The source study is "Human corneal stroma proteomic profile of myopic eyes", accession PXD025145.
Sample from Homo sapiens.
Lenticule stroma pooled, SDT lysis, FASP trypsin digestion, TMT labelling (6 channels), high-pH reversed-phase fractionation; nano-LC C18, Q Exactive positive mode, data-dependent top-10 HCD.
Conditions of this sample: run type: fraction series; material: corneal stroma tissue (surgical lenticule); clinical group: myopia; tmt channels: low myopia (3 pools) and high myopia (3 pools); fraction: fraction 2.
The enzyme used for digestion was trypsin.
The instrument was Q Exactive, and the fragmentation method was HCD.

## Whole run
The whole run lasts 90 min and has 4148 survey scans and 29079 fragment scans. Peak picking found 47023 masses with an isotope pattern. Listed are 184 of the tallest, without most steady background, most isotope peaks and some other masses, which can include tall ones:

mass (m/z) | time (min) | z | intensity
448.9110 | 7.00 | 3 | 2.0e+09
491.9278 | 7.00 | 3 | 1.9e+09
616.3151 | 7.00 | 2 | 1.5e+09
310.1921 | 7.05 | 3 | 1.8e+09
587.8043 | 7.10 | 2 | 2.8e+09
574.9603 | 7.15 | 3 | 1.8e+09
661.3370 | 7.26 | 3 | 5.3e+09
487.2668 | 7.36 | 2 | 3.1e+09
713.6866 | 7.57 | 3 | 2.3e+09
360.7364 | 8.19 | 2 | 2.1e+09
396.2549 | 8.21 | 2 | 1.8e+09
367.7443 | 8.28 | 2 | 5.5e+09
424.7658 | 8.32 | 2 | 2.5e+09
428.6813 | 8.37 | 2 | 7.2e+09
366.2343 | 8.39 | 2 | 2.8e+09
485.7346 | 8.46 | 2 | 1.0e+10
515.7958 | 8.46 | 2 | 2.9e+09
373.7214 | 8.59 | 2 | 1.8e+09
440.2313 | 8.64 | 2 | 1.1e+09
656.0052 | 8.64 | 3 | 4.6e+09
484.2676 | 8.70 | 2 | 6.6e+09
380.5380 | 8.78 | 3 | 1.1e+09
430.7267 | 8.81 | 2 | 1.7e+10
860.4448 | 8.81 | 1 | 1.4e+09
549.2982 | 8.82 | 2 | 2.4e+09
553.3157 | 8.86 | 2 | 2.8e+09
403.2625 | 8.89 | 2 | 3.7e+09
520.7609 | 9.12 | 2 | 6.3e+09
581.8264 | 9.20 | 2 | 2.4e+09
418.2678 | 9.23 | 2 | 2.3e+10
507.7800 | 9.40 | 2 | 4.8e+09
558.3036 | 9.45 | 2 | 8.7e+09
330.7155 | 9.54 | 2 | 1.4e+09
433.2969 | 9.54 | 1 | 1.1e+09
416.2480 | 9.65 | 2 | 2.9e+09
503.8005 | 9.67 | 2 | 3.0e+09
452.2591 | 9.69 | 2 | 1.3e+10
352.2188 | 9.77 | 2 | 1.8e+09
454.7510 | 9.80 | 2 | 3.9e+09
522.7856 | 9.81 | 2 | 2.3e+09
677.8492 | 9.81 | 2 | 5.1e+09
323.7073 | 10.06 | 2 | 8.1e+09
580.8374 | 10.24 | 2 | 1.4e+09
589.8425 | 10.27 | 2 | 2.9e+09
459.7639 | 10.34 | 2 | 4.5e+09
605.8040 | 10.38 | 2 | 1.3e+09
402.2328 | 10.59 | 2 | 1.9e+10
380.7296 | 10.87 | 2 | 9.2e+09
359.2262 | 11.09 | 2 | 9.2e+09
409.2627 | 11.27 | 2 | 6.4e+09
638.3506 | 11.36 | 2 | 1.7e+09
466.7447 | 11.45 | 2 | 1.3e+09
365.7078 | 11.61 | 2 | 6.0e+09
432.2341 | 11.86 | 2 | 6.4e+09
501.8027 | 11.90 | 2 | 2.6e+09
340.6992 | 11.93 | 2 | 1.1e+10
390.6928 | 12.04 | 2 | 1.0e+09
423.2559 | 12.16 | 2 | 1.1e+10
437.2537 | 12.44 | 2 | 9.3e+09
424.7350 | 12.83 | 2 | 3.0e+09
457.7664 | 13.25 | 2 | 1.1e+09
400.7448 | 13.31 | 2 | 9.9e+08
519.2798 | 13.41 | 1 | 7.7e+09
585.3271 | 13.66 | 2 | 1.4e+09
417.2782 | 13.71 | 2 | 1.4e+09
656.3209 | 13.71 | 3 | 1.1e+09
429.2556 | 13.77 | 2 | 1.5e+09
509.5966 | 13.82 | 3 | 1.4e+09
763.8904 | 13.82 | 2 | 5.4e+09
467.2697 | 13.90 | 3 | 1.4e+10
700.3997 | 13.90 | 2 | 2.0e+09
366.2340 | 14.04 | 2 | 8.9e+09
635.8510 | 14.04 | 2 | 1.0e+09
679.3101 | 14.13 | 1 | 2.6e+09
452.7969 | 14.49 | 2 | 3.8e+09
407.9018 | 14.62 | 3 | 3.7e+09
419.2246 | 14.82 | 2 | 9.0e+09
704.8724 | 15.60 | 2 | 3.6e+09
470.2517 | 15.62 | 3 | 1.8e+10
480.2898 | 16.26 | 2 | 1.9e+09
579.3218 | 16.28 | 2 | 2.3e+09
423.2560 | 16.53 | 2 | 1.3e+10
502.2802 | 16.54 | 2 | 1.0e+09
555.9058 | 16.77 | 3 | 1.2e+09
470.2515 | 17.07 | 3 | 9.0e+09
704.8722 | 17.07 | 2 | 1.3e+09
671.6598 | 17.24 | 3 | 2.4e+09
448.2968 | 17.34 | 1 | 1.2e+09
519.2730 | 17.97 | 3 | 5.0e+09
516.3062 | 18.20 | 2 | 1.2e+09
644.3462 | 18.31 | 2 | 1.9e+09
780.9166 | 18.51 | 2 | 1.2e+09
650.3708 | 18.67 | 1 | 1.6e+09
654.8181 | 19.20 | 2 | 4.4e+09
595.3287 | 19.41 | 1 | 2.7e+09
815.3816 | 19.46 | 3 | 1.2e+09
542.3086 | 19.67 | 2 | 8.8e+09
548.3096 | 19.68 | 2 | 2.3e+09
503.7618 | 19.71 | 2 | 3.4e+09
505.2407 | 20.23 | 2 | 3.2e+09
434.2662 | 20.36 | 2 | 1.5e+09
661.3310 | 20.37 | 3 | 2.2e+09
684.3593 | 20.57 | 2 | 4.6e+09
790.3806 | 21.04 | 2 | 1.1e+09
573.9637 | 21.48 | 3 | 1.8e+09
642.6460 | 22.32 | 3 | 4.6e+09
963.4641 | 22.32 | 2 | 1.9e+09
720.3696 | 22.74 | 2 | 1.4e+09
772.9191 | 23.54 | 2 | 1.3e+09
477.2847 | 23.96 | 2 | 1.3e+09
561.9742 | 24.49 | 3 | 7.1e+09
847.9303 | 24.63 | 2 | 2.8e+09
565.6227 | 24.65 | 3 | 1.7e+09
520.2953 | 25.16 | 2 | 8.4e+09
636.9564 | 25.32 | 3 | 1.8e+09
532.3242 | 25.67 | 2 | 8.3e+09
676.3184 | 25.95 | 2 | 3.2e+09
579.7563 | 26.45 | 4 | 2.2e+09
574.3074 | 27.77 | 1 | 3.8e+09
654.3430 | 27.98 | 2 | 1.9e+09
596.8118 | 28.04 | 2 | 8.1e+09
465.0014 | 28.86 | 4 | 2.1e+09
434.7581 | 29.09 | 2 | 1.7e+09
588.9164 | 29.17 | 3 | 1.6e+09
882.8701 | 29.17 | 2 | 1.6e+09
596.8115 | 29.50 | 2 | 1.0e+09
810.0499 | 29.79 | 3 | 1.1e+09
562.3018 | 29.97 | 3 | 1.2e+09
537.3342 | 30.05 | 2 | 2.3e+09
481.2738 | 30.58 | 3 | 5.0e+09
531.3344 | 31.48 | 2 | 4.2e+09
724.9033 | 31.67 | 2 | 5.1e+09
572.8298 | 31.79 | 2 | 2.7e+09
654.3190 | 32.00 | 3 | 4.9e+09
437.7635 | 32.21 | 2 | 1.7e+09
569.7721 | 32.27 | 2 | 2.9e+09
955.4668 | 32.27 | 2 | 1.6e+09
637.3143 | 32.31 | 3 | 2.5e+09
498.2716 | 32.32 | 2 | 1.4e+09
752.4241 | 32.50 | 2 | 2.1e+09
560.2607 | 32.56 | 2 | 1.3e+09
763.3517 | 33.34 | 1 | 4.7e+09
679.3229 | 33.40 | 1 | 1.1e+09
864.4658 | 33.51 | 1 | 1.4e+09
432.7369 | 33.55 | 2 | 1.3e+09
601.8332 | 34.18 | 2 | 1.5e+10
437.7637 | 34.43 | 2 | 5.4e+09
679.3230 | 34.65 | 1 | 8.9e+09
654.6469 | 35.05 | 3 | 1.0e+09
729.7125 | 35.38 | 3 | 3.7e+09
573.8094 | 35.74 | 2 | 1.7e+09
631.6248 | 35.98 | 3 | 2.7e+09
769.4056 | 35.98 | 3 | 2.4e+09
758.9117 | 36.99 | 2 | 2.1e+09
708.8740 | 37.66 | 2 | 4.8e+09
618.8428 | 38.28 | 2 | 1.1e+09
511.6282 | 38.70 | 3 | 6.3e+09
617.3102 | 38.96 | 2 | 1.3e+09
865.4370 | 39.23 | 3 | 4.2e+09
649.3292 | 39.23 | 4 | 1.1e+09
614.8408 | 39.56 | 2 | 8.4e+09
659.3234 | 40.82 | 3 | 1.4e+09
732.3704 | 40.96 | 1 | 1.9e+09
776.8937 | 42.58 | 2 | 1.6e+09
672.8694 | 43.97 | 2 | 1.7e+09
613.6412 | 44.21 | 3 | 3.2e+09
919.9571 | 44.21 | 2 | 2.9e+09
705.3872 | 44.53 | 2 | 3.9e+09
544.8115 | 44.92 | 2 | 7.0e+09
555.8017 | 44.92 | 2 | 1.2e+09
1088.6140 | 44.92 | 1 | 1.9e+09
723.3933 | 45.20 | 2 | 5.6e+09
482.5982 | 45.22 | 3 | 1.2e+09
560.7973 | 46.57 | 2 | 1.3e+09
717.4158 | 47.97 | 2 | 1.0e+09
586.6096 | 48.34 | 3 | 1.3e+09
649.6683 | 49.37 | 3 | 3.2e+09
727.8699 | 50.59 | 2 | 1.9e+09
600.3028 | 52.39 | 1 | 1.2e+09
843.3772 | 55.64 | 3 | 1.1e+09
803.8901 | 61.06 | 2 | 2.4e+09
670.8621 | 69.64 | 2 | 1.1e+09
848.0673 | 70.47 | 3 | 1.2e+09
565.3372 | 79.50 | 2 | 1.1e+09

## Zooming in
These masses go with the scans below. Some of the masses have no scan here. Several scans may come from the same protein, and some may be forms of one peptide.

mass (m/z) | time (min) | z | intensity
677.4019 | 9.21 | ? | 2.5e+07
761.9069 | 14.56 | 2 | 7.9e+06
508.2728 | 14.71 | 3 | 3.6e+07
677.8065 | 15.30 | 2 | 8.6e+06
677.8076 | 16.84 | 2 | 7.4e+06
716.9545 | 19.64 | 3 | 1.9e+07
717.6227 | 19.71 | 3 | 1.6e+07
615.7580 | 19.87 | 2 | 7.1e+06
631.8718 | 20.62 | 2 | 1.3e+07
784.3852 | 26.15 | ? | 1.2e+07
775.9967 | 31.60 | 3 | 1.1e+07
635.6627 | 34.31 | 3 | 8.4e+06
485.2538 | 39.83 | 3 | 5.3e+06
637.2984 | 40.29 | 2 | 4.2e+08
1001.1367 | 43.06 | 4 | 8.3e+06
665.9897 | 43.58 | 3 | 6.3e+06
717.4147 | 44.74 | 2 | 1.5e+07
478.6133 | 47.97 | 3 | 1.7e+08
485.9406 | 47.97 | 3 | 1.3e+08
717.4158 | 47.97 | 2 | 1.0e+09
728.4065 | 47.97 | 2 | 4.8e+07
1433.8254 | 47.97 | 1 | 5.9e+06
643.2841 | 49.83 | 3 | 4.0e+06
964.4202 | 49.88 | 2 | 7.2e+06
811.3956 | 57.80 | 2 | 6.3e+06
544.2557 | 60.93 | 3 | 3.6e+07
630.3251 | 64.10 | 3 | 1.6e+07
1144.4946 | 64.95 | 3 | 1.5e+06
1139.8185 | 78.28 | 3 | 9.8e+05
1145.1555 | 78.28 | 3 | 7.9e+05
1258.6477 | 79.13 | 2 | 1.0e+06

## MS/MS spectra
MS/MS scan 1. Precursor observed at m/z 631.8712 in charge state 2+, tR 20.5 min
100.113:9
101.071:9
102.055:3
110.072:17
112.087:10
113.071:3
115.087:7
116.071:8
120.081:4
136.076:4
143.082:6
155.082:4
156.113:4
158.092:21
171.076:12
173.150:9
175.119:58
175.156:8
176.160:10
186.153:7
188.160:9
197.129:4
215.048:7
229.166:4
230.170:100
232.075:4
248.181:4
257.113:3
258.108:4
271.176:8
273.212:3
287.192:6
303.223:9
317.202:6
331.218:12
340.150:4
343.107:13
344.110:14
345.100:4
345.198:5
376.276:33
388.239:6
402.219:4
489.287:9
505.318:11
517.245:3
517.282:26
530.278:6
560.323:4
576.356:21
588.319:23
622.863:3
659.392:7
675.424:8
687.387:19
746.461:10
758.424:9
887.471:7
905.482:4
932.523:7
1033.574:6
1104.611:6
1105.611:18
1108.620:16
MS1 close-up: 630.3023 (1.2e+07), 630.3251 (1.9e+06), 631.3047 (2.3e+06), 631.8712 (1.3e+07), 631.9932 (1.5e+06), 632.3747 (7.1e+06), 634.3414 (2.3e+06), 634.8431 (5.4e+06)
Interpreted peaks: {"376.276": "y1 +K[+229.1629]", "505.318": "y2 +E", "576.356": "y3 +A", "675.424": "y4 +V", "746.461": "y5 +A", "932.523": "y7 +GE", "331.218": "b1 +[+229.1629]-T", "388.239": "b2 +G", "517.282": "b3 +E", "588.319": "b4 +A", "687.387": "b5 +V", "758.424": "b6 +A", "887.471": "b7 +E", "303.223": "a1", "489.287": "a3", "560.323": "a4", "659.392": "a5", "622.863": "precursor-H2O^2+", "258.108": "int(GEA)", "102.055": "imm. E", "230.170": "tag ion"}
Possible peptides:
- [+229.1629]-TGEAVAEK[+229.1629] (confidence 0.99)

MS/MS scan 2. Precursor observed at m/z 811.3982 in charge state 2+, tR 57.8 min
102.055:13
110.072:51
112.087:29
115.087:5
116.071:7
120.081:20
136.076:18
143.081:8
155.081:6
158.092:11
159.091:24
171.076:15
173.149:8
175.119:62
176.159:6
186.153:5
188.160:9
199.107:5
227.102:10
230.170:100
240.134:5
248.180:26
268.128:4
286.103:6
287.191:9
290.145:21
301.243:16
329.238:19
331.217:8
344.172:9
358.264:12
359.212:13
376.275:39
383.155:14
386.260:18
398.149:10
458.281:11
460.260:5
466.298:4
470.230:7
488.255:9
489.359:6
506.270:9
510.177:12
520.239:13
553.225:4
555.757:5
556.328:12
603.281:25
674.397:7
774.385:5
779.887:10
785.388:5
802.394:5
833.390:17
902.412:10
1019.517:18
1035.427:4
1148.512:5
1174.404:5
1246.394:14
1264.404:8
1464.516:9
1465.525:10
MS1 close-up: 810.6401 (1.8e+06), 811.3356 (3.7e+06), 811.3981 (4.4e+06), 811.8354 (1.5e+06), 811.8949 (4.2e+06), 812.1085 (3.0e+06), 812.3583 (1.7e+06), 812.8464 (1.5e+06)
Interpreted peaks: {"175.119": "y1 +R", "674.397": "y5", "1019.517": "y8 +SEE", "359.212": "b1 +[+229.1629]-E", "488.255": "b2 +E", "603.281": "b3 +D", "1035.427": "b7", "1148.512": "b8 +L", "158.092": "y1-NH3", "344.172": "y2-NH3", "331.217": "a1", "460.260": "a2", "802.394": "precursor-H2O^2+", "102.055": "imm. E", "112.087": "imm. R-NH3", "159.091": "imm. W", "230.170": "tag ion"}
Possible peptides:
- [+229.1629]-EEDSEESLLWR (confidence 0.99)

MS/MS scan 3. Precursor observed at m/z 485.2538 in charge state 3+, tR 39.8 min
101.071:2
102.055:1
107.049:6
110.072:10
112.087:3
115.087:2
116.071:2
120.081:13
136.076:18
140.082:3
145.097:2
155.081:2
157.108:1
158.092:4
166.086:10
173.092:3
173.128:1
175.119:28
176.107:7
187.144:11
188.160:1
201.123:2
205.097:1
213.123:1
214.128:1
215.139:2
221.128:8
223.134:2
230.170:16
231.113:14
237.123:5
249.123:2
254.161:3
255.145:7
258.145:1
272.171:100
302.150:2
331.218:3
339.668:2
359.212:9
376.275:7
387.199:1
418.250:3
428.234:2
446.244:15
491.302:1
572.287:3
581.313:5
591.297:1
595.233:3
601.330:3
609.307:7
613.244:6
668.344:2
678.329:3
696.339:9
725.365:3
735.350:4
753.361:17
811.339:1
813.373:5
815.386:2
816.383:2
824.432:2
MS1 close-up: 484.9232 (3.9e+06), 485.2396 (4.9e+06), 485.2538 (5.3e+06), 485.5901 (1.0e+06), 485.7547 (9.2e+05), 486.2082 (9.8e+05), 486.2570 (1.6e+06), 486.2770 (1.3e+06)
Interpreted peaks: {"175.119": "y1 +R", "272.171": "y2 +P", "387.199": "y3 +D", "601.330": "y5 +TL", "359.212": "b1 +[+229.1629]-E", "446.244": "b2 +S", "609.307": "b3 +Y", "696.339": "b4 +S", "753.361": "b5 +G", "157.108": "y1-H2O", "158.092": "y1-NH3", "254.161": "y2-H2O", "255.145": "y2-NH3", "428.234": "b2-H2O", "591.297": "b3-H2O", "678.329": "b4-H2O", "735.350": "b5-H2O", "331.218": "a1", "418.250": "a2", "581.313": "a3", "668.344": "a4", "725.365": "a5", "173.128": "int(VT-CO)", "187.144": "int(TL-CO)", "201.123": "int(VT)", "215.139": "int(TL)", "258.145": "int(GVT)", "102.055": "imm. E", "112.087": "imm. R-NH3", "136.076": "imm. Y", "230.170": "tag ion"}
Possible peptides:
- [+229.1629]-ESYSGVTLDPR via the M+1 peak (confidence 0.90)

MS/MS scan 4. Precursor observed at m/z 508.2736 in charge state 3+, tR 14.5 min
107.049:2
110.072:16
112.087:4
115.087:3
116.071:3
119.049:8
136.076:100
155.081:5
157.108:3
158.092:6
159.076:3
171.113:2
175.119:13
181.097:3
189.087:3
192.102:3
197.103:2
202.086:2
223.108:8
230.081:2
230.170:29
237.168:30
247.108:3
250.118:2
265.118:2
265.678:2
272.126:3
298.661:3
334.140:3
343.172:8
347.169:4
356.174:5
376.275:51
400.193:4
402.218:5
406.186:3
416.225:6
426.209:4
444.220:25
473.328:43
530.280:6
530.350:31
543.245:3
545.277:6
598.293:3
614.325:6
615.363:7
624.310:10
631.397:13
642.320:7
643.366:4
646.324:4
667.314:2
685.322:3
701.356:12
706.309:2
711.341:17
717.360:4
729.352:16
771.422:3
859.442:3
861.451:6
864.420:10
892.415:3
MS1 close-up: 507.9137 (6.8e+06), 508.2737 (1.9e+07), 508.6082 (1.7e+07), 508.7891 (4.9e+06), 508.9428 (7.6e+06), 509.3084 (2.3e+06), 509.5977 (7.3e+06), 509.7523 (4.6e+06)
Interpreted peaks: {"376.275": "y1 +K[+229.1629]", "473.328": "y2 +P", "237.168": "y2^2+", "530.350": "y3 +G", "265.678": "y3^2+", "631.397": "y4 +T", "343.172": "b3 +RGE", "444.220": "b4 +T", "642.320": "b6 +PT", "729.352": "b7 +S", "892.415": "b8 +Y", "197.103": "b2-NH3", "426.209": "b4-H2O", "624.310": "b6-H2O", "711.341": "b7-H2O", "356.174": "b7-H2O^2+", "416.225": "a4", "614.325": "a6", "701.356": "a7", "864.420": "a8", "155.081": "int(GP)", "159.076": "int(TG)", "189.087": "int(TS)", "247.108": "int(YT-H2O)", "265.118": "int(YT)", "112.087": "imm. R-NH3", "136.076": "imm. Y", "230.170": "tag ion"}
Possible peptides:
- RGETPTSYTGPK[+229.1629] (confidence 0.99)

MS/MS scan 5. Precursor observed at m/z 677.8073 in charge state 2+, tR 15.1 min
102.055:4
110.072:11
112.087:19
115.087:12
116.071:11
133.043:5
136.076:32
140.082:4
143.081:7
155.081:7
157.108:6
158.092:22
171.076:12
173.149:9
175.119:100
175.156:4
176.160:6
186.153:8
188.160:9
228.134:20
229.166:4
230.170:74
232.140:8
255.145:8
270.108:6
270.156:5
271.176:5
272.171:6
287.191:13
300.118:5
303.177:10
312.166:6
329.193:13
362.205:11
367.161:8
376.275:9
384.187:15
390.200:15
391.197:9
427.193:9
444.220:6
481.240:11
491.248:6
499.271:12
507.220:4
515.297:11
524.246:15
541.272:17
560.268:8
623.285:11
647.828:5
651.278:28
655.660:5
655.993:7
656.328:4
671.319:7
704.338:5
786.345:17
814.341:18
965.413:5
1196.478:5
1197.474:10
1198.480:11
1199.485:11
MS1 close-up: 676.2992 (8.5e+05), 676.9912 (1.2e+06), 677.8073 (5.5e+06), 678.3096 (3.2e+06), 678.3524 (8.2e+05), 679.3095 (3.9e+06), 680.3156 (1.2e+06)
Interpreted peaks: {"175.119": "y1 +R", "444.220": "y4 +PGD", "541.272": "y5 +P", "704.338": "y6 +Y", "965.413": "y8 +TC[+57.0215]", "390.200": "b1 +[+229.1629]-C[+57.0215]", "491.248": "b2 +T", "651.278": "b3 +C[+57.0215]", "814.341": "b4 +Y", "157.108": "y1-H2O", "158.092": "y1-NH3", "427.193": "y4-NH3", "524.246": "y5-NH3", "362.205": "a1", "623.285": "a3", "786.345": "a4", "270.108": "int(PGD)", "367.161": "int(PPGD)", "112.087": "imm. R-NH3", "133.043": "imm. C(cam)", "136.076": "imm. Y", "230.170": "tag ion"}
Possible peptides:
- [+229.1629]-C[+57.0215]TC[+57.0215]YPPGDR (confidence 0.99)

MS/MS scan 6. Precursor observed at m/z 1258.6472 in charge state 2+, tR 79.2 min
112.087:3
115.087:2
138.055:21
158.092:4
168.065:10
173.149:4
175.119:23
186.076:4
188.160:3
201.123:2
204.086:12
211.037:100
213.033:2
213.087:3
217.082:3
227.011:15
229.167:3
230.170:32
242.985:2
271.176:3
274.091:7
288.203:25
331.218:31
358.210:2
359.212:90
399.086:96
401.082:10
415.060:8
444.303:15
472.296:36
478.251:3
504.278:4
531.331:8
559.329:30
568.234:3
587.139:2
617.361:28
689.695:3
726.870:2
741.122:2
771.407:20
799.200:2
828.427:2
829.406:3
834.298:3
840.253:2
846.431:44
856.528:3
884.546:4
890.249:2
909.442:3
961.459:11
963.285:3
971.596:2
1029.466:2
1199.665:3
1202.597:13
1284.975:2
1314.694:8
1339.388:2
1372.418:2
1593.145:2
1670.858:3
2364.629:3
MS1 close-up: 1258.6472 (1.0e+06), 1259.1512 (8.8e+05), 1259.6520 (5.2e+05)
Interpreted peaks: {"175.119": "y1 +R", "288.203": "y2 +L", "504.278": "y4 +SE", "617.361": "y5 +I", "846.431": "y7 +ND", "961.459": "y8 +N[+0.9840]", "1202.597": "y10 +LQ", "359.212": "b1 +[+229.1629]-E", "472.296": "b2 +I", "559.329": "b3 +S", "771.407": "b5 +PD", "1199.665": "b9", "1314.694": "b10 +D", "1670.858": "b13 +LQN[+0.9840]", "158.092": "y1-NH3", "271.176": "y2-NH3", "828.427": "y7-H2O", "829.406": "y7-NH3", "331.218": "a1", "444.303": "a2", "531.331": "a3", "201.123": "int(IS)", "213.087": "int(PD)", "217.082": "int(DT)", "112.087": "imm. R-NH3", "230.170": "tag ion"}
Possible peptides:
- [+229.1629]-EISPDTTLLDLQN[+0.9840]NDISELR (confidence 0.99)

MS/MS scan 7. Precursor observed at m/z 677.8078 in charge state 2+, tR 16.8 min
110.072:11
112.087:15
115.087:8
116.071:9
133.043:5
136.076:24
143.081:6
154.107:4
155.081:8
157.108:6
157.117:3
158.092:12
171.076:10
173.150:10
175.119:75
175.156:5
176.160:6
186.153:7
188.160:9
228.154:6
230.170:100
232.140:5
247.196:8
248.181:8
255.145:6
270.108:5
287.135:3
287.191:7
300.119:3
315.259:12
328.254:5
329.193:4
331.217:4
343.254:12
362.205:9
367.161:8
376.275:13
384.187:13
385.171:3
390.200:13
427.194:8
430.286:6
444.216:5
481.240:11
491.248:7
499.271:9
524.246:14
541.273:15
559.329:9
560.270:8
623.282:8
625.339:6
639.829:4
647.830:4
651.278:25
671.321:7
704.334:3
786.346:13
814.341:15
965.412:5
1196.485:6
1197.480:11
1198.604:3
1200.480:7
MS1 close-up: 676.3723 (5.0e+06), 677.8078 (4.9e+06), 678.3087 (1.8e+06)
The same precursor as scan 5, but 2 min later. The peaks in common include that scan's b2, b3, b4, y1, y4, y5, y6 and y8.
Interpreted peaks: {"175.119": "y1 +R", "444.216": "y4 +PGD", "541.273": "y5 +P", "704.334": "y6 +Y", "965.412": "y8 +TC[+57.0215]", "390.200": "b1 +[+229.1629]-C[+57.0215]", "491.248": "b2 +T", "651.278": "b3 +C[+57.0215]", "814.341": "b4 +Y", "157.108": "y1-H2O", "158.092": "y1-NH3", "427.194": "y4-NH3", "524.246": "y5-NH3", "362.205": "a1", "623.282": "a3", "786.346": "a4", "270.108": "int(PGD)", "367.161": "int(PPGD)", "112.087": "imm. R-NH3", "133.043": "imm. C(cam)", "136.076": "imm. Y", "230.170": "tag ion"}
Possible peptides:
- [+229.1629]-C[+57.0215]TC[+57.0215]YPPGDR (confidence 0.99)

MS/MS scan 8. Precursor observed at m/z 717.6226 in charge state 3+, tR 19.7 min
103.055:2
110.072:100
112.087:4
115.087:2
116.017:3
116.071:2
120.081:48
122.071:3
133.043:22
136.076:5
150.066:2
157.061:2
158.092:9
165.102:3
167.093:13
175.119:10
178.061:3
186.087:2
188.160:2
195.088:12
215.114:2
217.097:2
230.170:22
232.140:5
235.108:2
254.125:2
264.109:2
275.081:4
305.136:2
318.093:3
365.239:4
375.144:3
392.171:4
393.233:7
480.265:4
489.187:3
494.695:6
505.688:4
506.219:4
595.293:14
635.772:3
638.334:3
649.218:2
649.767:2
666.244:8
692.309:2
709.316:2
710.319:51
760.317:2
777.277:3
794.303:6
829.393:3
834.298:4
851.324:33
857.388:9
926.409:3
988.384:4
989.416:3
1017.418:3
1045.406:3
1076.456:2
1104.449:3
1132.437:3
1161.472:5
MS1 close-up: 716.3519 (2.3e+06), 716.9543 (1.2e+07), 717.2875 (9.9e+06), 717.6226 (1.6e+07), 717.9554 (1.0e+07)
Interpreted peaks: {"175.119": "y1 +R", "232.140": "y2 +G", "392.171": "y3 +C[+57.0215]", "506.219": "y4 +N", "666.244": "y5 +C[+57.0215]", "794.303": "y6 +Q", "851.324": "y7 +G", "988.384": "y8 +H", "494.695": "y8^2+", "1045.406": "y9 +G", "1132.437": "y10 +S", "393.233": "b1 +[+229.1629]-Y", "480.265": "b2 +S", "595.293": "b3 +D", "710.319": "b4 +D", "857.388": "b5 +F", "1017.418": "b6 +C[+57.0215]", "1104.449": "b7 +S", "1161.472": "b8 +G", "649.767": "b9^2+ +H", "158.092": "y1-NH3", "215.114": "y2-NH3", "375.144": "y3-NH3", "489.187": "y4-NH3", "649.218": "y5-NH3", "777.277": "y6-NH3", "834.298": "y7-NH3", "692.309": "b4-H2O", "365.239": "a1", "829.393": "a5", "1076.456": "a7", "167.093": "int(GH-CO)", "186.087": "int(GQ)", "195.088": "int(GH)", "275.081": "int(C[+57.0215]N)", "318.093": "int(SDD)", "110.072": "imm. H", "112.087": "imm. R-NH3", "120.081": "imm. F", "133.043": "imm. C(cam)", "136.076": "imm. Y", "230.170": "tag ion"}
Possible peptides:
- [+229.1629]-YSDDFC[+57.0215]SGHGQC[+57.0215]NC[+57.0215]GR via the M+2 peak (confidence 0.99)

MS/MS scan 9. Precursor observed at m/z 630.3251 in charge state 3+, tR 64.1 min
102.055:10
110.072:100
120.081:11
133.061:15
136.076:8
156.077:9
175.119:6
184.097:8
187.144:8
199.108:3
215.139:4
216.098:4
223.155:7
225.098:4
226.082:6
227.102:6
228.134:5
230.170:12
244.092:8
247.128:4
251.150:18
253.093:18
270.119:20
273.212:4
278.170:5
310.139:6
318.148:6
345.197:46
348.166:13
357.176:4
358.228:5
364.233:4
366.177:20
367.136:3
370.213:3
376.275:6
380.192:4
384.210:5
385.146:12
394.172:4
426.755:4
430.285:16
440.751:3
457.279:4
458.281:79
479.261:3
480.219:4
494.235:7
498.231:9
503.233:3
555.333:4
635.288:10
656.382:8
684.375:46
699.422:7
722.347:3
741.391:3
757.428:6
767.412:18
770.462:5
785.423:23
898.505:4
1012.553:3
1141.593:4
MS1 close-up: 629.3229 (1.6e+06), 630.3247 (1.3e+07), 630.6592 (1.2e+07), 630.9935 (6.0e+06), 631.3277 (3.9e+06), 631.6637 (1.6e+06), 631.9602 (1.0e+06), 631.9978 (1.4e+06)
Interpreted peaks: {"133.061": "y1 +N", "270.119": "y2 +H", "385.146": "y3 +D", "498.231": "y4 +L", "635.288": "y5 +H", "318.148": "y5^2+", "345.197": "b1 +[+229.1629]-D", "458.281": "b2 +L", "555.333": "b3 +P", "684.375": "b4 +E", "785.423": "b5 +T", "898.505": "b6 +L", "1012.553": "b7 +N", "1141.593": "b8 +E", "253.093": "y2-NH3", "367.136": "y3-H2O", "480.219": "y4-H2O", "366.177": "y6-NH3^2+", "767.412": "b5-H2O", "430.285": "a2", "656.382": "a4", "757.428": "a5", "187.144": "int(TL-CO)", "199.108": "int(PE-CO)", "215.139": "int(TL)", "216.098": "int(NE-CO)", "223.155": "int(LH-CO)", "226.082": "int(NE-H2O)", "227.102": "int(PE)", "228.134": "int(LN)", "244.092": "int(NE)", "251.150": "int(LH)", "357.176": "int(LNE)", "364.233": "int(LHL)", "380.192": "int(ELH)", "479.261": "int(LHLD)", "494.235": "int(NELH)", "503.233": "int(HLDH)", "102.055": "imm. E", "110.072": "imm. H", "230.170": "tag ion"}
Possible peptides:
- [+229.1629]-DLPETLNELHLDHN (confidence 0.99)

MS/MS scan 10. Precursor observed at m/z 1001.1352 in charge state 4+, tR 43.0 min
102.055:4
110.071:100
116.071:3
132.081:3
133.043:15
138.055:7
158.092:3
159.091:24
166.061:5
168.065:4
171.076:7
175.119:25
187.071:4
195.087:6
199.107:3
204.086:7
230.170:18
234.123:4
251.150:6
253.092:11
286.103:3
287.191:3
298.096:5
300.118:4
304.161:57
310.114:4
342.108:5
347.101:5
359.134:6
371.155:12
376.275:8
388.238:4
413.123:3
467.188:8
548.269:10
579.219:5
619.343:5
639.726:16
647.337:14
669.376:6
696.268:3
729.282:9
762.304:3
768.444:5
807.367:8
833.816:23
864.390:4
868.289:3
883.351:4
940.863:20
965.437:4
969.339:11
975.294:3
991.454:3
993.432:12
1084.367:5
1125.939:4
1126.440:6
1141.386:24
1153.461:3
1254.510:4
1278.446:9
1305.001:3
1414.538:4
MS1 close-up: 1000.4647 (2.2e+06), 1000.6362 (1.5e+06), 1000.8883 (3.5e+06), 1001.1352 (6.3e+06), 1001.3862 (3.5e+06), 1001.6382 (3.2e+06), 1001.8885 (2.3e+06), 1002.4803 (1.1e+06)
Interpreted peaks: {"175.119": "y1 +R", "304.161": "y2 +E", "579.219": "y4 +C[+57.0215]D", "868.289": "y6 +C[+57.0215]E", "969.339": "y7 +T", "1084.367": "y8 +D", "1141.386": "y9 +G", "1278.446": "y10 +H", "639.726": "y10^2+", "696.268": "y11^2+ +I", "287.191": "b1 +[+229.1629]-G", "388.238": "b2 +T", "548.269": "b3 +C[+57.0215]", "647.337": "b4 +V", "807.367": "b5 +C[+57.0215]", "864.390": "b6 +G", "993.432": "b7 +E", "1153.461": "b8 +C[+57.0215]", "1254.510": "b9 +T", "1414.538": "b10 +C[+57.0215]", "833.816": "b12^2+ +HD", "883.351": "b13^2+ +V", "940.863": "b14^2+ +D", "1125.939": "b18^2+", "1305.001": "b21^2+ +WGD", "158.092": "y1-NH3", "619.343": "a4", "965.437": "a7", "187.071": "int(GE)", "195.087": "int(HG)", "199.107": "int(PT)", "251.150": "int(IH)", "253.092": "int(HD)", "298.096": "int(C[+57.0215]H)", "310.114": "int(HGD)", "347.101": "int(C[+57.0215]GE)", "359.134": "int(GDW)", "371.155": "int(DPTG)", "413.123": "int(C[+57.0215]HD)", "467.188": "int(HDVD)", "102.055": "imm. E", "110.071": "imm. H", "133.043": "imm. C(cam)", "159.091": "imm. W", "230.170": "tag ion", "1126.440": "b18^2+ isotope"}
Possible peptides:
- [+229.1629]-GTC[+57.0215]VC[+57.0215]GEC[+57.0215]TC[+57.0215]HDVDPTGDWGDIHGDTC[+57.0215]EC[+57.0215]DER via the M+2 peak (confidence 0.99)

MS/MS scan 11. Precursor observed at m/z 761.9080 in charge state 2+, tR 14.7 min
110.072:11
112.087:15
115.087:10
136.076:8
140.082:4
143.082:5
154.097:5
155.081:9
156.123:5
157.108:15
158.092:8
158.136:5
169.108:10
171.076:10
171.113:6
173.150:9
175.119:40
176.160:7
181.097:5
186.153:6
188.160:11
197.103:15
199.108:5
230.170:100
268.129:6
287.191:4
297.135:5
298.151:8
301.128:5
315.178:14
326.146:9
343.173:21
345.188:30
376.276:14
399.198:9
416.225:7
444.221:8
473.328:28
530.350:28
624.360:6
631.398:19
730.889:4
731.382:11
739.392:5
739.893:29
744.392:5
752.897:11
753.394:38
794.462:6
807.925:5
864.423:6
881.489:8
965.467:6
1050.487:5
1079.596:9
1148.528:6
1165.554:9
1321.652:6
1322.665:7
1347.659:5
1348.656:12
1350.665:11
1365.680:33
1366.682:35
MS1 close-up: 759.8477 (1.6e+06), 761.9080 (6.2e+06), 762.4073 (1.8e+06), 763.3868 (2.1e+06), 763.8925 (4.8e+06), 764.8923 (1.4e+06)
Same neutral mass as scan 4, at another charge and at about the same time. Shared peaks include scan 4's b3, b4, y1, y2, y3 and y4.
Interpreted peaks: {"376.276": "y1 +K[+229.1629]", "473.328": "y2 +P", "530.350": "y3 +G", "631.398": "y4 +T", "794.462": "y5 +Y", "881.489": "y6 +S", "1079.596": "y8 +PT", "343.173": "b3 +RGE", "444.221": "b4 +T", "1050.487": "b10", "197.103": "b2-NH3", "326.146": "b3-NH3", "315.178": "a3", "416.225": "a4", "752.897": "precursor-H2O^2+", "753.394": "precursor-NH3^2+", "112.087": "imm. R-NH3", "136.076": "imm. Y", "230.170": "tag ion"}
Possible peptides:
- RGETPTSYTGPK[+229.1629] (confidence 0.99)

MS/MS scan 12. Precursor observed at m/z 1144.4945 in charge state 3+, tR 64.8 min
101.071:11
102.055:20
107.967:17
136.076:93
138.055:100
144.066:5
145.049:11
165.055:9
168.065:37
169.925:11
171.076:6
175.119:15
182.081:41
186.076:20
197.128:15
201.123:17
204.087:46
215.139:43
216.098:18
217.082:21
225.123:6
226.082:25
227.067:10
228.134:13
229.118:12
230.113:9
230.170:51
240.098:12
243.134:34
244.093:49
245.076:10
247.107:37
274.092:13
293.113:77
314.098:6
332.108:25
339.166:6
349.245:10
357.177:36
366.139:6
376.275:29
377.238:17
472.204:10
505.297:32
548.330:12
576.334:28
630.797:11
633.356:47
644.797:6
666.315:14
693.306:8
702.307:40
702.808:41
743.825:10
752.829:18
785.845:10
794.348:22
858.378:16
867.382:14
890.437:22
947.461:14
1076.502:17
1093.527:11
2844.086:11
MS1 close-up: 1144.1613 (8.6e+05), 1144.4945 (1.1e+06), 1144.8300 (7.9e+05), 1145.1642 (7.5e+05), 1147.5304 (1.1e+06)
Interpreted peaks: {"182.081": "y1 +Y", "377.238": "b1 +[+229.1629]-F", "505.297": "b2 +Q", "576.334": "b3 +A", "633.356": "b4 +G", "890.437": "b6 +PC[+57.0215]", "947.461": "b7 +G", "1076.502": "b8 +E", "293.113": "y2-H2O", "349.245": "a1", "314.098": "int(SED-H2O)", "332.108": "int(SED)", "339.166": "int(LNE-H2O)", "357.177": "int(LNE)", "472.204": "int(EDLN)", "101.071": "imm. Q", "102.055": "imm. E", "136.076": "imm. Y", "230.170": "tag ion"}
Possible peptides:
- [+229.1629]-FQAGPC[+57.0215]GEM[+15.9949]EDTTQQSSGYSEDLNEIEY via the M+1 peak (confidence 0.80)

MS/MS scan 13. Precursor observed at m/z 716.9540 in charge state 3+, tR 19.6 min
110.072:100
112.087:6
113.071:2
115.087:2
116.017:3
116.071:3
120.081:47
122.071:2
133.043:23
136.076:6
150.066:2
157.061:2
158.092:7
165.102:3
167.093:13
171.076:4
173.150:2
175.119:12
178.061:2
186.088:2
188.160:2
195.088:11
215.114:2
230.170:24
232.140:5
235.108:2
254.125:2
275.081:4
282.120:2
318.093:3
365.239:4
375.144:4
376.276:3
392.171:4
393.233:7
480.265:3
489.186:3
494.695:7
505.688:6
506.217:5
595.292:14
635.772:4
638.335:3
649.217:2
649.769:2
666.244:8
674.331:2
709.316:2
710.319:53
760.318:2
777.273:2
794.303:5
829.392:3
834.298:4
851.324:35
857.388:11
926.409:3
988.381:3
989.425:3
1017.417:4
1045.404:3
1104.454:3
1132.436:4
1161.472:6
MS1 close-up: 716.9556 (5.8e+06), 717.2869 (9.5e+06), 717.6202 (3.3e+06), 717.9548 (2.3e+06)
Interpreted peaks: {"175.119": "y1 +R", "232.140": "y2 +G", "392.171": "y3 +C[+57.0215]", "506.217": "y4 +N", "666.244": "y5 +C[+57.0215]", "794.303": "y6 +Q", "851.324": "y7 +G", "988.381": "y8 +H", "494.695": "y8^2+", "1045.404": "y9 +G", "1132.436": "y10 +S", "393.233": "b1 +[+229.1629]-Y", "480.265": "b2 +S", "595.292": "b3 +D", "710.319": "b4 +D", "857.388": "b5 +F", "1017.417": "b6 +C[+57.0215]", "1104.454": "b7 +S", "1161.472": "b8 +G", "649.769": "b9^2+ +H", "158.092": "y1-NH3", "215.114": "y2-NH3", "375.144": "y3-NH3", "489.186": "y4-NH3", "649.217": "y5-NH3", "777.273": "y6-NH3", "834.298": "y7-NH3", "365.239": "a1", "829.392": "a5", "989.425": "a6", "167.093": "int(GH-CO)", "186.088": "int(GQ)", "195.088": "int(GH)", "275.081": "int(C[+57.0215]N)", "282.120": "int(SGH)", "318.093": "int(SDD)", "110.072": "imm. H", "112.087": "imm. R-NH3", "120.081": "imm. F", "133.043": "imm. C(cam)", "136.076": "imm. Y", "230.170": "tag ion"}
Possible peptides:
- [+229.1629]-YSDDFC[+57.0215]SGHGQC[+57.0215]NC[+57.0215]GR (confidence 0.99)

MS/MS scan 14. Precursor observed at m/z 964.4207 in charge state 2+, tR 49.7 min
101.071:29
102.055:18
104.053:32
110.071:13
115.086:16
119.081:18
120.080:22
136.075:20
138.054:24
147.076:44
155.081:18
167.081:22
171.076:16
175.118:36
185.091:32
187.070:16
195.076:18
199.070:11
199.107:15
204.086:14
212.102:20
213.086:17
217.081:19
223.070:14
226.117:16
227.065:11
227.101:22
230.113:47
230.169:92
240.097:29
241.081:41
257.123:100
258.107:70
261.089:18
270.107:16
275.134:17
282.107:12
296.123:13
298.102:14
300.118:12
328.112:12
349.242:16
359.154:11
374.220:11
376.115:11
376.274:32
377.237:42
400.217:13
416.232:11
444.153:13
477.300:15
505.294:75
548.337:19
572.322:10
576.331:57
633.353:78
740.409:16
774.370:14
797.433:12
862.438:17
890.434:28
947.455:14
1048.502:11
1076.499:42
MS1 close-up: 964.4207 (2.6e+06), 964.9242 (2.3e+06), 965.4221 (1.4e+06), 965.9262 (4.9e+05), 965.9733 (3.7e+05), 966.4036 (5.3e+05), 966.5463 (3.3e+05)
Interpreted peaks: {"147.076": "y1 +Q", "275.134": "y2 +Q", "377.237": "b1 +[+229.1629]-F", "505.294": "b2 +Q", "576.331": "b3 +A", "633.353": "b4 +G", "890.434": "b6 +PC[+57.0215]", "947.455": "b7 +G", "1076.499": "b8 +E", "257.123": "y2-H2O", "258.107": "y2-NH3", "359.154": "y3-NH3", "349.242": "a1", "477.300": "a2", "548.337": "a3", "862.438": "a6", "1048.502": "a8", "226.117": "int(AGP)", "376.115": "int(MED)", "444.153": "int(PC[+57.0215]GE)", "101.071": "imm. Q", "102.055": "imm. E", "104.053": "imm. M", "120.080": "imm. F", "230.169": "tag ion"}
Possible peptides:
- [+229.1629]-FQAGPC[+57.0215]GEMEDTTQQ (confidence 0.99)

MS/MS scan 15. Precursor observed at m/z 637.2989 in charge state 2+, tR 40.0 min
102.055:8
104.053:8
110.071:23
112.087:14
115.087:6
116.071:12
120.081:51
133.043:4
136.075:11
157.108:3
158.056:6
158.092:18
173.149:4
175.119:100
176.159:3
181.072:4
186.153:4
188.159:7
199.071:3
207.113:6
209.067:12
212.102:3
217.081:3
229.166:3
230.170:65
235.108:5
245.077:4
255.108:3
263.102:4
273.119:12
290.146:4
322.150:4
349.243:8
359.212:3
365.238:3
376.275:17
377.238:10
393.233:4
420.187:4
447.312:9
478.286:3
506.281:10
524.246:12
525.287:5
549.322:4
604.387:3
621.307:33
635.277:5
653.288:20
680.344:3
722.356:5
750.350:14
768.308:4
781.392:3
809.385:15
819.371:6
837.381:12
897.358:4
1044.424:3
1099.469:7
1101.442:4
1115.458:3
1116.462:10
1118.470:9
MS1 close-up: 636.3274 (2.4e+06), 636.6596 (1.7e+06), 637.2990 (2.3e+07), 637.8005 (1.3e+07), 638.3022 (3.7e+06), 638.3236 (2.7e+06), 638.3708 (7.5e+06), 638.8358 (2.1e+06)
Interpreted peaks: {"175.119": "y1 +R", "290.146": "y2 +D", "524.246": "y4 +SF", "653.288": "y5 +E", "768.308": "y6 +D", "897.358": "y7 +E", "377.238": "b1 +[+229.1629]-F", "506.281": "b2 +E", "621.307": "b3 +D", "750.350": "b4 +E", "837.381": "b5 +S", "1099.469": "b7 +FD", "157.108": "y1-H2O", "158.092": "y1-NH3", "273.119": "y2-NH3", "420.187": "y3-NH3", "635.277": "y5-H2O", "819.371": "b5-H2O", "349.243": "a1", "478.286": "a2", "722.356": "a4", "809.385": "a5", "199.071": "int(ES-H2O)", "207.113": "int(SF-CO)", "217.081": "int(ES)", "235.108": "int(SF)", "245.077": "int(ED)", "263.102": "int(FD)", "102.055": "imm. E", "112.087": "imm. R-NH3", "120.081": "imm. F", "230.170": "tag ion"}
Possible peptides:
- [+229.1629]-FEDESFDR (confidence 0.99)

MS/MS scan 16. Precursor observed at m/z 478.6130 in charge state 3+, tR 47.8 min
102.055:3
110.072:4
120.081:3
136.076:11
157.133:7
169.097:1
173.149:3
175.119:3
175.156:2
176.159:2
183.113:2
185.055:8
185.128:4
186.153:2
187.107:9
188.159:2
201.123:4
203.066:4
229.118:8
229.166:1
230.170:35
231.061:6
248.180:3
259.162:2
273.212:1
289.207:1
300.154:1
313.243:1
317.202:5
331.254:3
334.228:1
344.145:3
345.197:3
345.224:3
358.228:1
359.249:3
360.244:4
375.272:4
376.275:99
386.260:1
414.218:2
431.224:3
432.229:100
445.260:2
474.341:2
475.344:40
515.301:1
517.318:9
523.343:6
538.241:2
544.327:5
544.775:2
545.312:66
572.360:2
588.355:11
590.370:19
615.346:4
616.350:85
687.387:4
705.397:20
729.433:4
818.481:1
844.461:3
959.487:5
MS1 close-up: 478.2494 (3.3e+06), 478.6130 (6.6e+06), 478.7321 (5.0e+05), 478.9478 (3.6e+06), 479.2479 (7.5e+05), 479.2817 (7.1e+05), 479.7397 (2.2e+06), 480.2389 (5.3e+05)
Interpreted peaks: {"376.275": "y1 +K[+229.1629]", "475.344": "y2 +V", "590.370": "y3 +D", "705.397": "y4 +D", "818.481": "y5 +I", "445.260": "y6^2+ +A", "317.202": "b1 +[+229.1629]-S", "432.229": "b2 +D", "545.312": "b3 +I", "616.350": "b4 +A", "729.433": "b5 +I", "844.461": "b6 +D", "959.487": "b7 +D", "359.249": "y1-NH3", "572.360": "y3-H2O", "687.387": "y4-H2O", "414.218": "b2-H2O", "289.207": "a1", "517.318": "a3", "588.355": "a4", "157.133": "int(IA-CO)", "185.128": "int(IA)", "201.123": "int(DI-CO)", "203.066": "int(DD-CO)", "229.118": "int(DI)", "231.061": "int(DD)", "300.154": "int(DIA)", "344.145": "int(IDD)", "230.170": "tag ion"}
Possible peptides:
- [+229.1629]-SDIAIDDVK[+229.1629] (confidence 0.99)

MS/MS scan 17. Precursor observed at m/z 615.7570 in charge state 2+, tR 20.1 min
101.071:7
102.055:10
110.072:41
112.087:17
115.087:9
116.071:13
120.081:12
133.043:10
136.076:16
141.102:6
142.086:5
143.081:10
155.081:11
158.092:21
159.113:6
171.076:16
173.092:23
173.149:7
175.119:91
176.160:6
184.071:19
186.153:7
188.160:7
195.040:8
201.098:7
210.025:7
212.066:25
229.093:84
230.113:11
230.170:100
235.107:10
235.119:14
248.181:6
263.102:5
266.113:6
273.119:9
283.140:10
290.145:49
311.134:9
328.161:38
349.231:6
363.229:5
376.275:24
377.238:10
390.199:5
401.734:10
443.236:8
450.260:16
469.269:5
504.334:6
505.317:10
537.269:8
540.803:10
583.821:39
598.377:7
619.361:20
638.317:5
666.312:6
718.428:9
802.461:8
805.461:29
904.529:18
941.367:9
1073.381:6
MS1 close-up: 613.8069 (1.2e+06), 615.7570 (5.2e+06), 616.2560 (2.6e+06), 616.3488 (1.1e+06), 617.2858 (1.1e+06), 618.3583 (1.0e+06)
Interpreted peaks: {"175.119": "y1 +R", "290.145": "y2 +D", "377.238": "b1 +[+229.1629]-F", "537.269": "b2 +C[+57.0215]", "666.312": "b3 +E", "941.367": "b5 +C[+57.0215]D", "158.092": "y1-NH3", "273.119": "y2-NH3", "638.317": "a3", "102.055": "imm. E", "112.087": "imm. R-NH3", "120.081": "imm. F", "133.043": "imm. C(cam)", "230.170": "tag ion"}
Possible peptides:
- [+229.1629]-FC[+57.0215]EC[+57.0215]DDR (confidence 0.95)

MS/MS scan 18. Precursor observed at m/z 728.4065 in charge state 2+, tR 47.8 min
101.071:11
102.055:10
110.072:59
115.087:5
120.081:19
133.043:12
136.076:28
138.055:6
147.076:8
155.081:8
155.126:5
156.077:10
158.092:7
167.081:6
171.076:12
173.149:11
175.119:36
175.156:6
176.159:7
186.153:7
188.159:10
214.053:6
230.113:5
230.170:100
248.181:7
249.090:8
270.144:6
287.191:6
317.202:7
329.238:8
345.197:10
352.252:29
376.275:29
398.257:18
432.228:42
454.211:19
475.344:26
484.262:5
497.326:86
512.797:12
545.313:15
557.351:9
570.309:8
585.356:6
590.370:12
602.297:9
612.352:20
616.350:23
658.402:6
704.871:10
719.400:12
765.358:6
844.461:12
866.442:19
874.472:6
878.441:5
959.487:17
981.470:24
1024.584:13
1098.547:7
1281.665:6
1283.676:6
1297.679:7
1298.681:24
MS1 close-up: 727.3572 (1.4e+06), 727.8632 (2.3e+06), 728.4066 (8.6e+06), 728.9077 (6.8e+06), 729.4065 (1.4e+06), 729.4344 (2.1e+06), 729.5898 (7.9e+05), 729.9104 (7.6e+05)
Relative to scan 16, the neutral mass is about 21.98 Da heavier. Recurring here: scan 16's b1, b2, b3, b4, b6, y1 and y2. Shifted by that mass: scan 16's b7 to 981.470, y3 to 612.352.
Interpreted peaks: {"376.275": "y1 +K[+229.1629]", "475.344": "y2 +V", "612.352": "y3 +D[+21.9819]", "1024.584": "y7", "512.797": "y7^2+", "570.309": "y8^2+ +D", "317.202": "b1 +[+229.1629]-S", "432.228": "b2 +D", "545.313": "b3 +I", "616.350": "b4 +A", "844.461": "b6 +ID", "981.470": "b7 +D[+21.9819]", "719.400": "precursor-H2O^2+", "230.170": "tag ion"}
Possible peptides:
- [+229.1629]-SDIAIDDVK[+229.1629] with a sodium ion in place of a proton (+21.982 Da); the site is not settled (confidence 0.90)

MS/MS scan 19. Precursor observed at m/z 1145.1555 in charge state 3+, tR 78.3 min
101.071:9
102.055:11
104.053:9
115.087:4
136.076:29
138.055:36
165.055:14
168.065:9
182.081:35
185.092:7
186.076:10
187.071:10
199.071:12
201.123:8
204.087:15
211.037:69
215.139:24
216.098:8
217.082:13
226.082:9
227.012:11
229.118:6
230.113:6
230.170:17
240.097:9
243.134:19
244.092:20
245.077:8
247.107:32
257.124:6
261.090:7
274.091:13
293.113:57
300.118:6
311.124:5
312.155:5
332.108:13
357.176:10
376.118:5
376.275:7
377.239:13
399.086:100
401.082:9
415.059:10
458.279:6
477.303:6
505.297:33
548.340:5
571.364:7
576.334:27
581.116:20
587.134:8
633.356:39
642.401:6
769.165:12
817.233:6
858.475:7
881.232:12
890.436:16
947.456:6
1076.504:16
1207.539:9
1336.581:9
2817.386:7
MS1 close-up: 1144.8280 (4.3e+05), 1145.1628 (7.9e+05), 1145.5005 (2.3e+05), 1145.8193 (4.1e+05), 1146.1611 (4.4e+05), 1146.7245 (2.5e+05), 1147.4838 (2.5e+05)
Interpreted peaks: {"182.081": "y1 +Y", "311.124": "y2 +E", "377.239": "b1 +[+229.1629]-F", "505.297": "b2 +Q", "576.334": "b3 +A", "633.356": "b4 +G", "890.436": "b6 +PC[+57.0215]", "947.456": "b7 +G", "1076.504": "b8 +E", "293.113": "y2-H2O", "477.303": "a2", "548.340": "a3", "257.124": "int(QAG)", "332.108": "int(SED)", "357.176": "int(LNE)", "101.071": "imm. Q", "102.055": "imm. E", "104.053": "imm. M", "136.076": "imm. Y", "230.170": "tag ion"}
Possible peptides:
- [+229.1629]-FQAGPC[+57.0215]GEM[+15.9949]EDTTQQSSGYSEDLNEIEY via the M+3 peak (confidence 0.90)

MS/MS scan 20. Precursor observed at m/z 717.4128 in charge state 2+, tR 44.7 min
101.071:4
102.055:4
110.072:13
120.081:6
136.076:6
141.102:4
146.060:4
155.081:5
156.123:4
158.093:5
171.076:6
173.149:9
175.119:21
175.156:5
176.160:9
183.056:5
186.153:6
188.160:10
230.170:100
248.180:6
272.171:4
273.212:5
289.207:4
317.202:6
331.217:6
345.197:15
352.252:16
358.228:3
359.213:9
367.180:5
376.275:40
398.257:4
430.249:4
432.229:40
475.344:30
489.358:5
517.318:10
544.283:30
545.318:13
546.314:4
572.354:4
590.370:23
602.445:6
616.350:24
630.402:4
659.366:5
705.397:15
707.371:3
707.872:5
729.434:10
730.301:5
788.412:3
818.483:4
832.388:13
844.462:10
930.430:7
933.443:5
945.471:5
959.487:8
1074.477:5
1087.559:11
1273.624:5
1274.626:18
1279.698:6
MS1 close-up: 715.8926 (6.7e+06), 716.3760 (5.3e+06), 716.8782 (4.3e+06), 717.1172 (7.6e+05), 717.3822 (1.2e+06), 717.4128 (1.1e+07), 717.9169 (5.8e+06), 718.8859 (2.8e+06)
Same neutral mass as scan 16, at another charge, but 3 min earlier. Recurring here: that scan's b5, b6, b7, y1, y2, y3, y4 and y5.
Interpreted peaks: {"376.275": "y1 +K[+229.1629]", "475.344": "y2 +V", "590.370": "y3 +D", "705.397": "y4 +D", "818.483": "y5 +I", "317.202": "b1 +[+229.1629]-S", "432.229": "b2 +D", "545.318": "b3 +I", "616.350": "b4 +A", "729.434": "b5 +I", "844.462": "b6 +D", "959.487": "b7 +D", "572.354": "y3-H2O", "289.207": "a1", "517.318": "a3", "230.170": "tag ion"}
Possible peptides:
- [+229.1629]-SDIAIDDVK[+229.1629] (confidence 0.99)

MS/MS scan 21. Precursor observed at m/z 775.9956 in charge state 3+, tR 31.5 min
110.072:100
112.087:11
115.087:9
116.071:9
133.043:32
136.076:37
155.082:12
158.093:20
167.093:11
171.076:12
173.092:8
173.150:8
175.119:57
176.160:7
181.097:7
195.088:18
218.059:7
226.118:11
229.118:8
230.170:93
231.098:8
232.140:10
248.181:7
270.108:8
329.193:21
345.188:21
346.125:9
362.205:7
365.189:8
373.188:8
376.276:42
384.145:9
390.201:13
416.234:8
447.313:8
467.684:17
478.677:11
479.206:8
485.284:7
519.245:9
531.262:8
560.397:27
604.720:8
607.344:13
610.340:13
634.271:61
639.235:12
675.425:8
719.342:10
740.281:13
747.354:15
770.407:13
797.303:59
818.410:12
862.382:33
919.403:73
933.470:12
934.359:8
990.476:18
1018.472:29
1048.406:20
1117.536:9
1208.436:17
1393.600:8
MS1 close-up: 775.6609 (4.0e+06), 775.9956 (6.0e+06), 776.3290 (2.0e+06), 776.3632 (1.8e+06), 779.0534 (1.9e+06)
Interpreted peaks: {"175.119": "y1 +R", "232.140": "y2 +G", "479.206": "y4 +SC[+57.0215]", "639.235": "y5 +C[+57.0215]", "740.281": "y6 +T", "797.303": "y7 +G", "934.359": "y8 +H", "467.684": "y8^2+", "1048.406": "y10 +GG", "1208.436": "y11 +C[+57.0215]", "604.720": "y11^2+", "390.201": "b1 +[+229.1629]-C[+57.0215]", "519.245": "b2 +E", "634.271": "b3 +D", "747.354": "b4 +L", "862.382": "b5 +D", "919.403": "b6 +G", "1018.472": "b7 +V", "1117.536": "b8 +V", "158.093": "y1-NH3", "231.098": "y4-H2O^2+", "362.205": "a1", "990.476": "a7", "167.093": "int(GH-CO)", "195.088": "int(GH)", "218.059": "int(C[+57.0215]G)", "229.118": "int(DL)", "110.072": "imm. H", "112.087": "imm. R-NH3", "133.043": "imm. C(cam)", "230.170": "tag ion"}
Possible peptides:
- [+229.1629]-C[+57.0215]EDLDGVVC[+57.0215]GGHGTC[+57.0215]SC[+57.0215]GR via the M+1 peak (confidence 0.99)

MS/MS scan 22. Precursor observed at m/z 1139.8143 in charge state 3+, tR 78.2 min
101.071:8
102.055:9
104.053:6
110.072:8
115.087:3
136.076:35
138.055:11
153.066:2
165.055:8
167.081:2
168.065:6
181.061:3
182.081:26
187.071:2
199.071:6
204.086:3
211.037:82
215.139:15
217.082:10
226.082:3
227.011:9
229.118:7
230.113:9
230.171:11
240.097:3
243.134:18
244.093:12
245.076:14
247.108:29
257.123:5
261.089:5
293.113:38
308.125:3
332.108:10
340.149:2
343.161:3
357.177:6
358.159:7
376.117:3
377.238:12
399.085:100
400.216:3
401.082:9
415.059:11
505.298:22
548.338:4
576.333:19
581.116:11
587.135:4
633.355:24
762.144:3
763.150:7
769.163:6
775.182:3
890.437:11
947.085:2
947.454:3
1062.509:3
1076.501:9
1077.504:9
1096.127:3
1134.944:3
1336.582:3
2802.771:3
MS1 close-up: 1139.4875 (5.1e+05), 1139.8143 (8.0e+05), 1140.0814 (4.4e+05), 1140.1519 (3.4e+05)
Interpreted peaks: {"182.081": "y1 +Y", "377.238": "b1 +[+229.1629]-F", "505.298": "b2 +Q", "576.333": "b3 +A", "633.355": "b4 +G", "890.437": "b6 +PC[+57.0215]", "947.454": "b7 +G", "1076.501": "b8 +E", "1336.582": "b10 +ME", "293.113": "y2-H2O", "548.338": "a3", "257.123": "int(QAG)", "308.125": "int(SGY)", "332.108": "int(SED)", "340.149": "int(EDL-H2O)", "358.159": "int(EDL)", "376.117": "int(MED)", "101.071": "imm. Q", "102.055": "imm. E", "104.053": "imm. M", "136.076": "imm. Y", "230.171": "tag ion", "1077.504": "b8 isotope"}
Possible peptides:
- [+229.1629]-FQAGPC[+57.0215]GEMEDTTQQSSGYSEDLN[+0.9840]EIEY via the M+2 peak (confidence 0.60)
- [+229.1629]-FQAGPC[+57.0215]GEMEDTTQ[+0.9840]QSSGYSEDLNEIEY via the M+2 peak (confidence 0.15)
- [+229.1629]-FQAGPC[+57.0215]GEMEDTTQQ[+0.9840]SSGYSEDLNEIEY via the M+2 peak (confidence 0.15)

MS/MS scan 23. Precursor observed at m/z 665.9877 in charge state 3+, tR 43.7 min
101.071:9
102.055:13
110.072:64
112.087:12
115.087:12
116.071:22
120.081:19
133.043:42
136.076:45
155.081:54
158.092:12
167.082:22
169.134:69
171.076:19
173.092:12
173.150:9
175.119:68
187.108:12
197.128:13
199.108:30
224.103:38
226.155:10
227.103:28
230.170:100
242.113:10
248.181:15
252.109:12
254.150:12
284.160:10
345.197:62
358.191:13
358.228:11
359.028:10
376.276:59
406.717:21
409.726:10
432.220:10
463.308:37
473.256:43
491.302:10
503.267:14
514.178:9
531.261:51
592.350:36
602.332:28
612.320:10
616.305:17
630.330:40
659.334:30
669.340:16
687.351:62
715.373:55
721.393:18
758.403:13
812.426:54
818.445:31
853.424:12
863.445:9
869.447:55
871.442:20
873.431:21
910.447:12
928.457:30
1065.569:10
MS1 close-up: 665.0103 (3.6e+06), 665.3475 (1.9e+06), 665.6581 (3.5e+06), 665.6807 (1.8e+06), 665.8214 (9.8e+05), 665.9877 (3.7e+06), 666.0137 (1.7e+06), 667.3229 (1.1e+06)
Interpreted peaks: {"376.276": "y1 +K[+229.1629]", "463.308": "y2 +S", "592.350": "y3 +E", "721.393": "y4 +E", "818.445": "y5 +P", "409.726": "y5^2+", "358.228": "b1 +[+229.1629]-Q", "473.256": "b2 +D", "659.334": "b3 +W", "758.403": "b4 +V", "873.431": "b5 +D", "101.071": "imm. Q", "102.055": "imm. E", "133.043": "imm. C(cam)", "230.170": "tag ion"}
Possible peptides:
- [+229.1629]-QDWVDSGC[+57.0215]PEESK[+229.1629] via the M+1 peak (confidence 0.99)

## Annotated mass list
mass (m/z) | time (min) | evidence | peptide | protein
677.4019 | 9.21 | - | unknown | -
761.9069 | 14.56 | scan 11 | RGETPTSYTGPK[+229.1629] | MAMDC2
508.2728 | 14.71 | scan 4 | RGETPTSYTGPK[+229.1629] | MAMDC2
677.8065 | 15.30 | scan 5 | [+229.1629]-C[+57.0215]TC[+57.0215]YPPGDR | ITGBL1
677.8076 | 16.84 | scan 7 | [+229.1629]-C[+57.0215]TC[+57.0215]YPPGDR | ITGBL1
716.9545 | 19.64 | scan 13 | [+229.1629]-YSDDFC[+57.0215]SGHGQC[+57.0215]NC[+57.0215]GR | ITGBL1
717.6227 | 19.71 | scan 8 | [+229.1629]-YSDDFC[+57.0215]SGHGQC[+57.0215]NC[+57.0215]GR via the M+2 peak | ITGBL1
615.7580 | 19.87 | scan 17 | [+229.1629]-FC[+57.0215]EC[+57.0215]DDR | ITGBL1
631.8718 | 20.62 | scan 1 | [+229.1629]-TGEAVAEK[+229.1629] | C5
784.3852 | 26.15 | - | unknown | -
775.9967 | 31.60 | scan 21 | [+229.1629]-C[+57.0215]EDLDGVVC[+57.0215]GGHGTC[+57.0215]SC[+57.0215]GR via the M+1 peak | ITGBL1
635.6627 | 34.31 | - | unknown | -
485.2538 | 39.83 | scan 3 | [+229.1629]-ESYSGVTLDPR via the M+1 peak | C5
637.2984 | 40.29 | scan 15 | [+229.1629]-FEDESFDR | MAMDC2
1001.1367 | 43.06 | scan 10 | [+229.1629]-GTC[+57.0215]VC[+57.0215]GEC[+57.0215]TC[+57.0215]HDVDPTGDWGDIHGDTC[+57.0215]EC[+57.0215]DER via the M+2 peak | ITGBL1
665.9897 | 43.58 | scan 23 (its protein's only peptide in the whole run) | [+229.1629]-QDWVDSGC[+57.0215]PEESK[+229.1629] via the M+1 peak | PLXDC2 (rests on one peptide)
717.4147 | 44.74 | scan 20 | [+229.1629]-SDIAIDDVK[+229.1629] | MAMDC2
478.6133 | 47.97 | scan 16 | [+229.1629]-SDIAIDDVK[+229.1629] | MAMDC2
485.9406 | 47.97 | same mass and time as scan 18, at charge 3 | [+229.1629]-SDIAIDDVK[+229.1629] plus a sodium ion in place of a proton (+21.982 Da), site not determined | MAMDC2
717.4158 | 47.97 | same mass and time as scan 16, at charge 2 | [+229.1629]-SDIAIDDVK[+229.1629] | MAMDC2
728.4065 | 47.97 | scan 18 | [+229.1629]-SDIAIDDVK[+229.1629] + a sodium ion in place of a proton (+21.982 Da) (site open) | MAMDC2
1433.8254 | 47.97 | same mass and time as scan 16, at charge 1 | [+229.1629]-SDIAIDDVK[+229.1629] | MAMDC2
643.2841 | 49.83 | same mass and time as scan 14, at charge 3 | [+229.1629]-FQAGPC[+57.0215]GEMEDTTQQ | MAMDC2
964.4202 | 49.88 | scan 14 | [+229.1629]-FQAGPC[+57.0215]GEMEDTTQQ | MAMDC2
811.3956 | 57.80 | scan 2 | [+229.1629]-EEDSEESLLWR | MAMDC2
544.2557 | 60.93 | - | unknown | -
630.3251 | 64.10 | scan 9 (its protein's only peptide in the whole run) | [+229.1629]-DLPETLNELHLDHN | BGN (rests on one peptide)
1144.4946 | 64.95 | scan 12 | [+229.1629]-FQAGPC[+57.0215]GEM[+15.9949]EDTTQQSSGYSEDLNEIEY via the M+1 peak (uncertain) | MAMDC2, if the peptide is right
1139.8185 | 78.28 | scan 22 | [+229.1629]-FQAGPC[+57.0215]GEMEDTTQQSSGYSEDLN[+0.9840]EIEY via the M+2 peak (uncertain) | MAMDC2
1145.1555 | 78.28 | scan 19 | [+229.1629]-FQAGPC[+57.0215]GEM[+15.9949]EDTTQQSSGYSEDLNEIEY via the M+3 peak | MAMDC2
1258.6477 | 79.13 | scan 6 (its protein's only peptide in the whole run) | [+229.1629]-EISPDTTLLDLQN[+0.9840]NDISELR | BGN (rests on one peptide)

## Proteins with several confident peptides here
- Scans 1 and 3: 2 peptides of Complement C5 (C5, P01031). These scans cover residues 937-947 and 1587-1594 of its 1676 residues.
- Scans 2, 4, 11, 14, 15, 16, 18, 19, 20 and 22: 6 peptides of MAM domain-containing protein 2 (MAMDC2, Q7Z304). These scans cover residues 106-113, 532-543, 604-614 and 650-686 of its 686 residues. Scan 12 may belong here too.
- Scans 5, 7, 8, 10, 13, 17 and 21: 5 peptides of Integrin beta-like protein 1 (ITGBL1, O95965). These scans cover residues 177-183, 243-274, 283-298, 346-354 and 368-386 of its 494 residues.
- Scans 6 and 9: 2 peptides of Biglycan (BGN, P21810). These scans cover residues 87-106 and 226-239 of its 368 residues.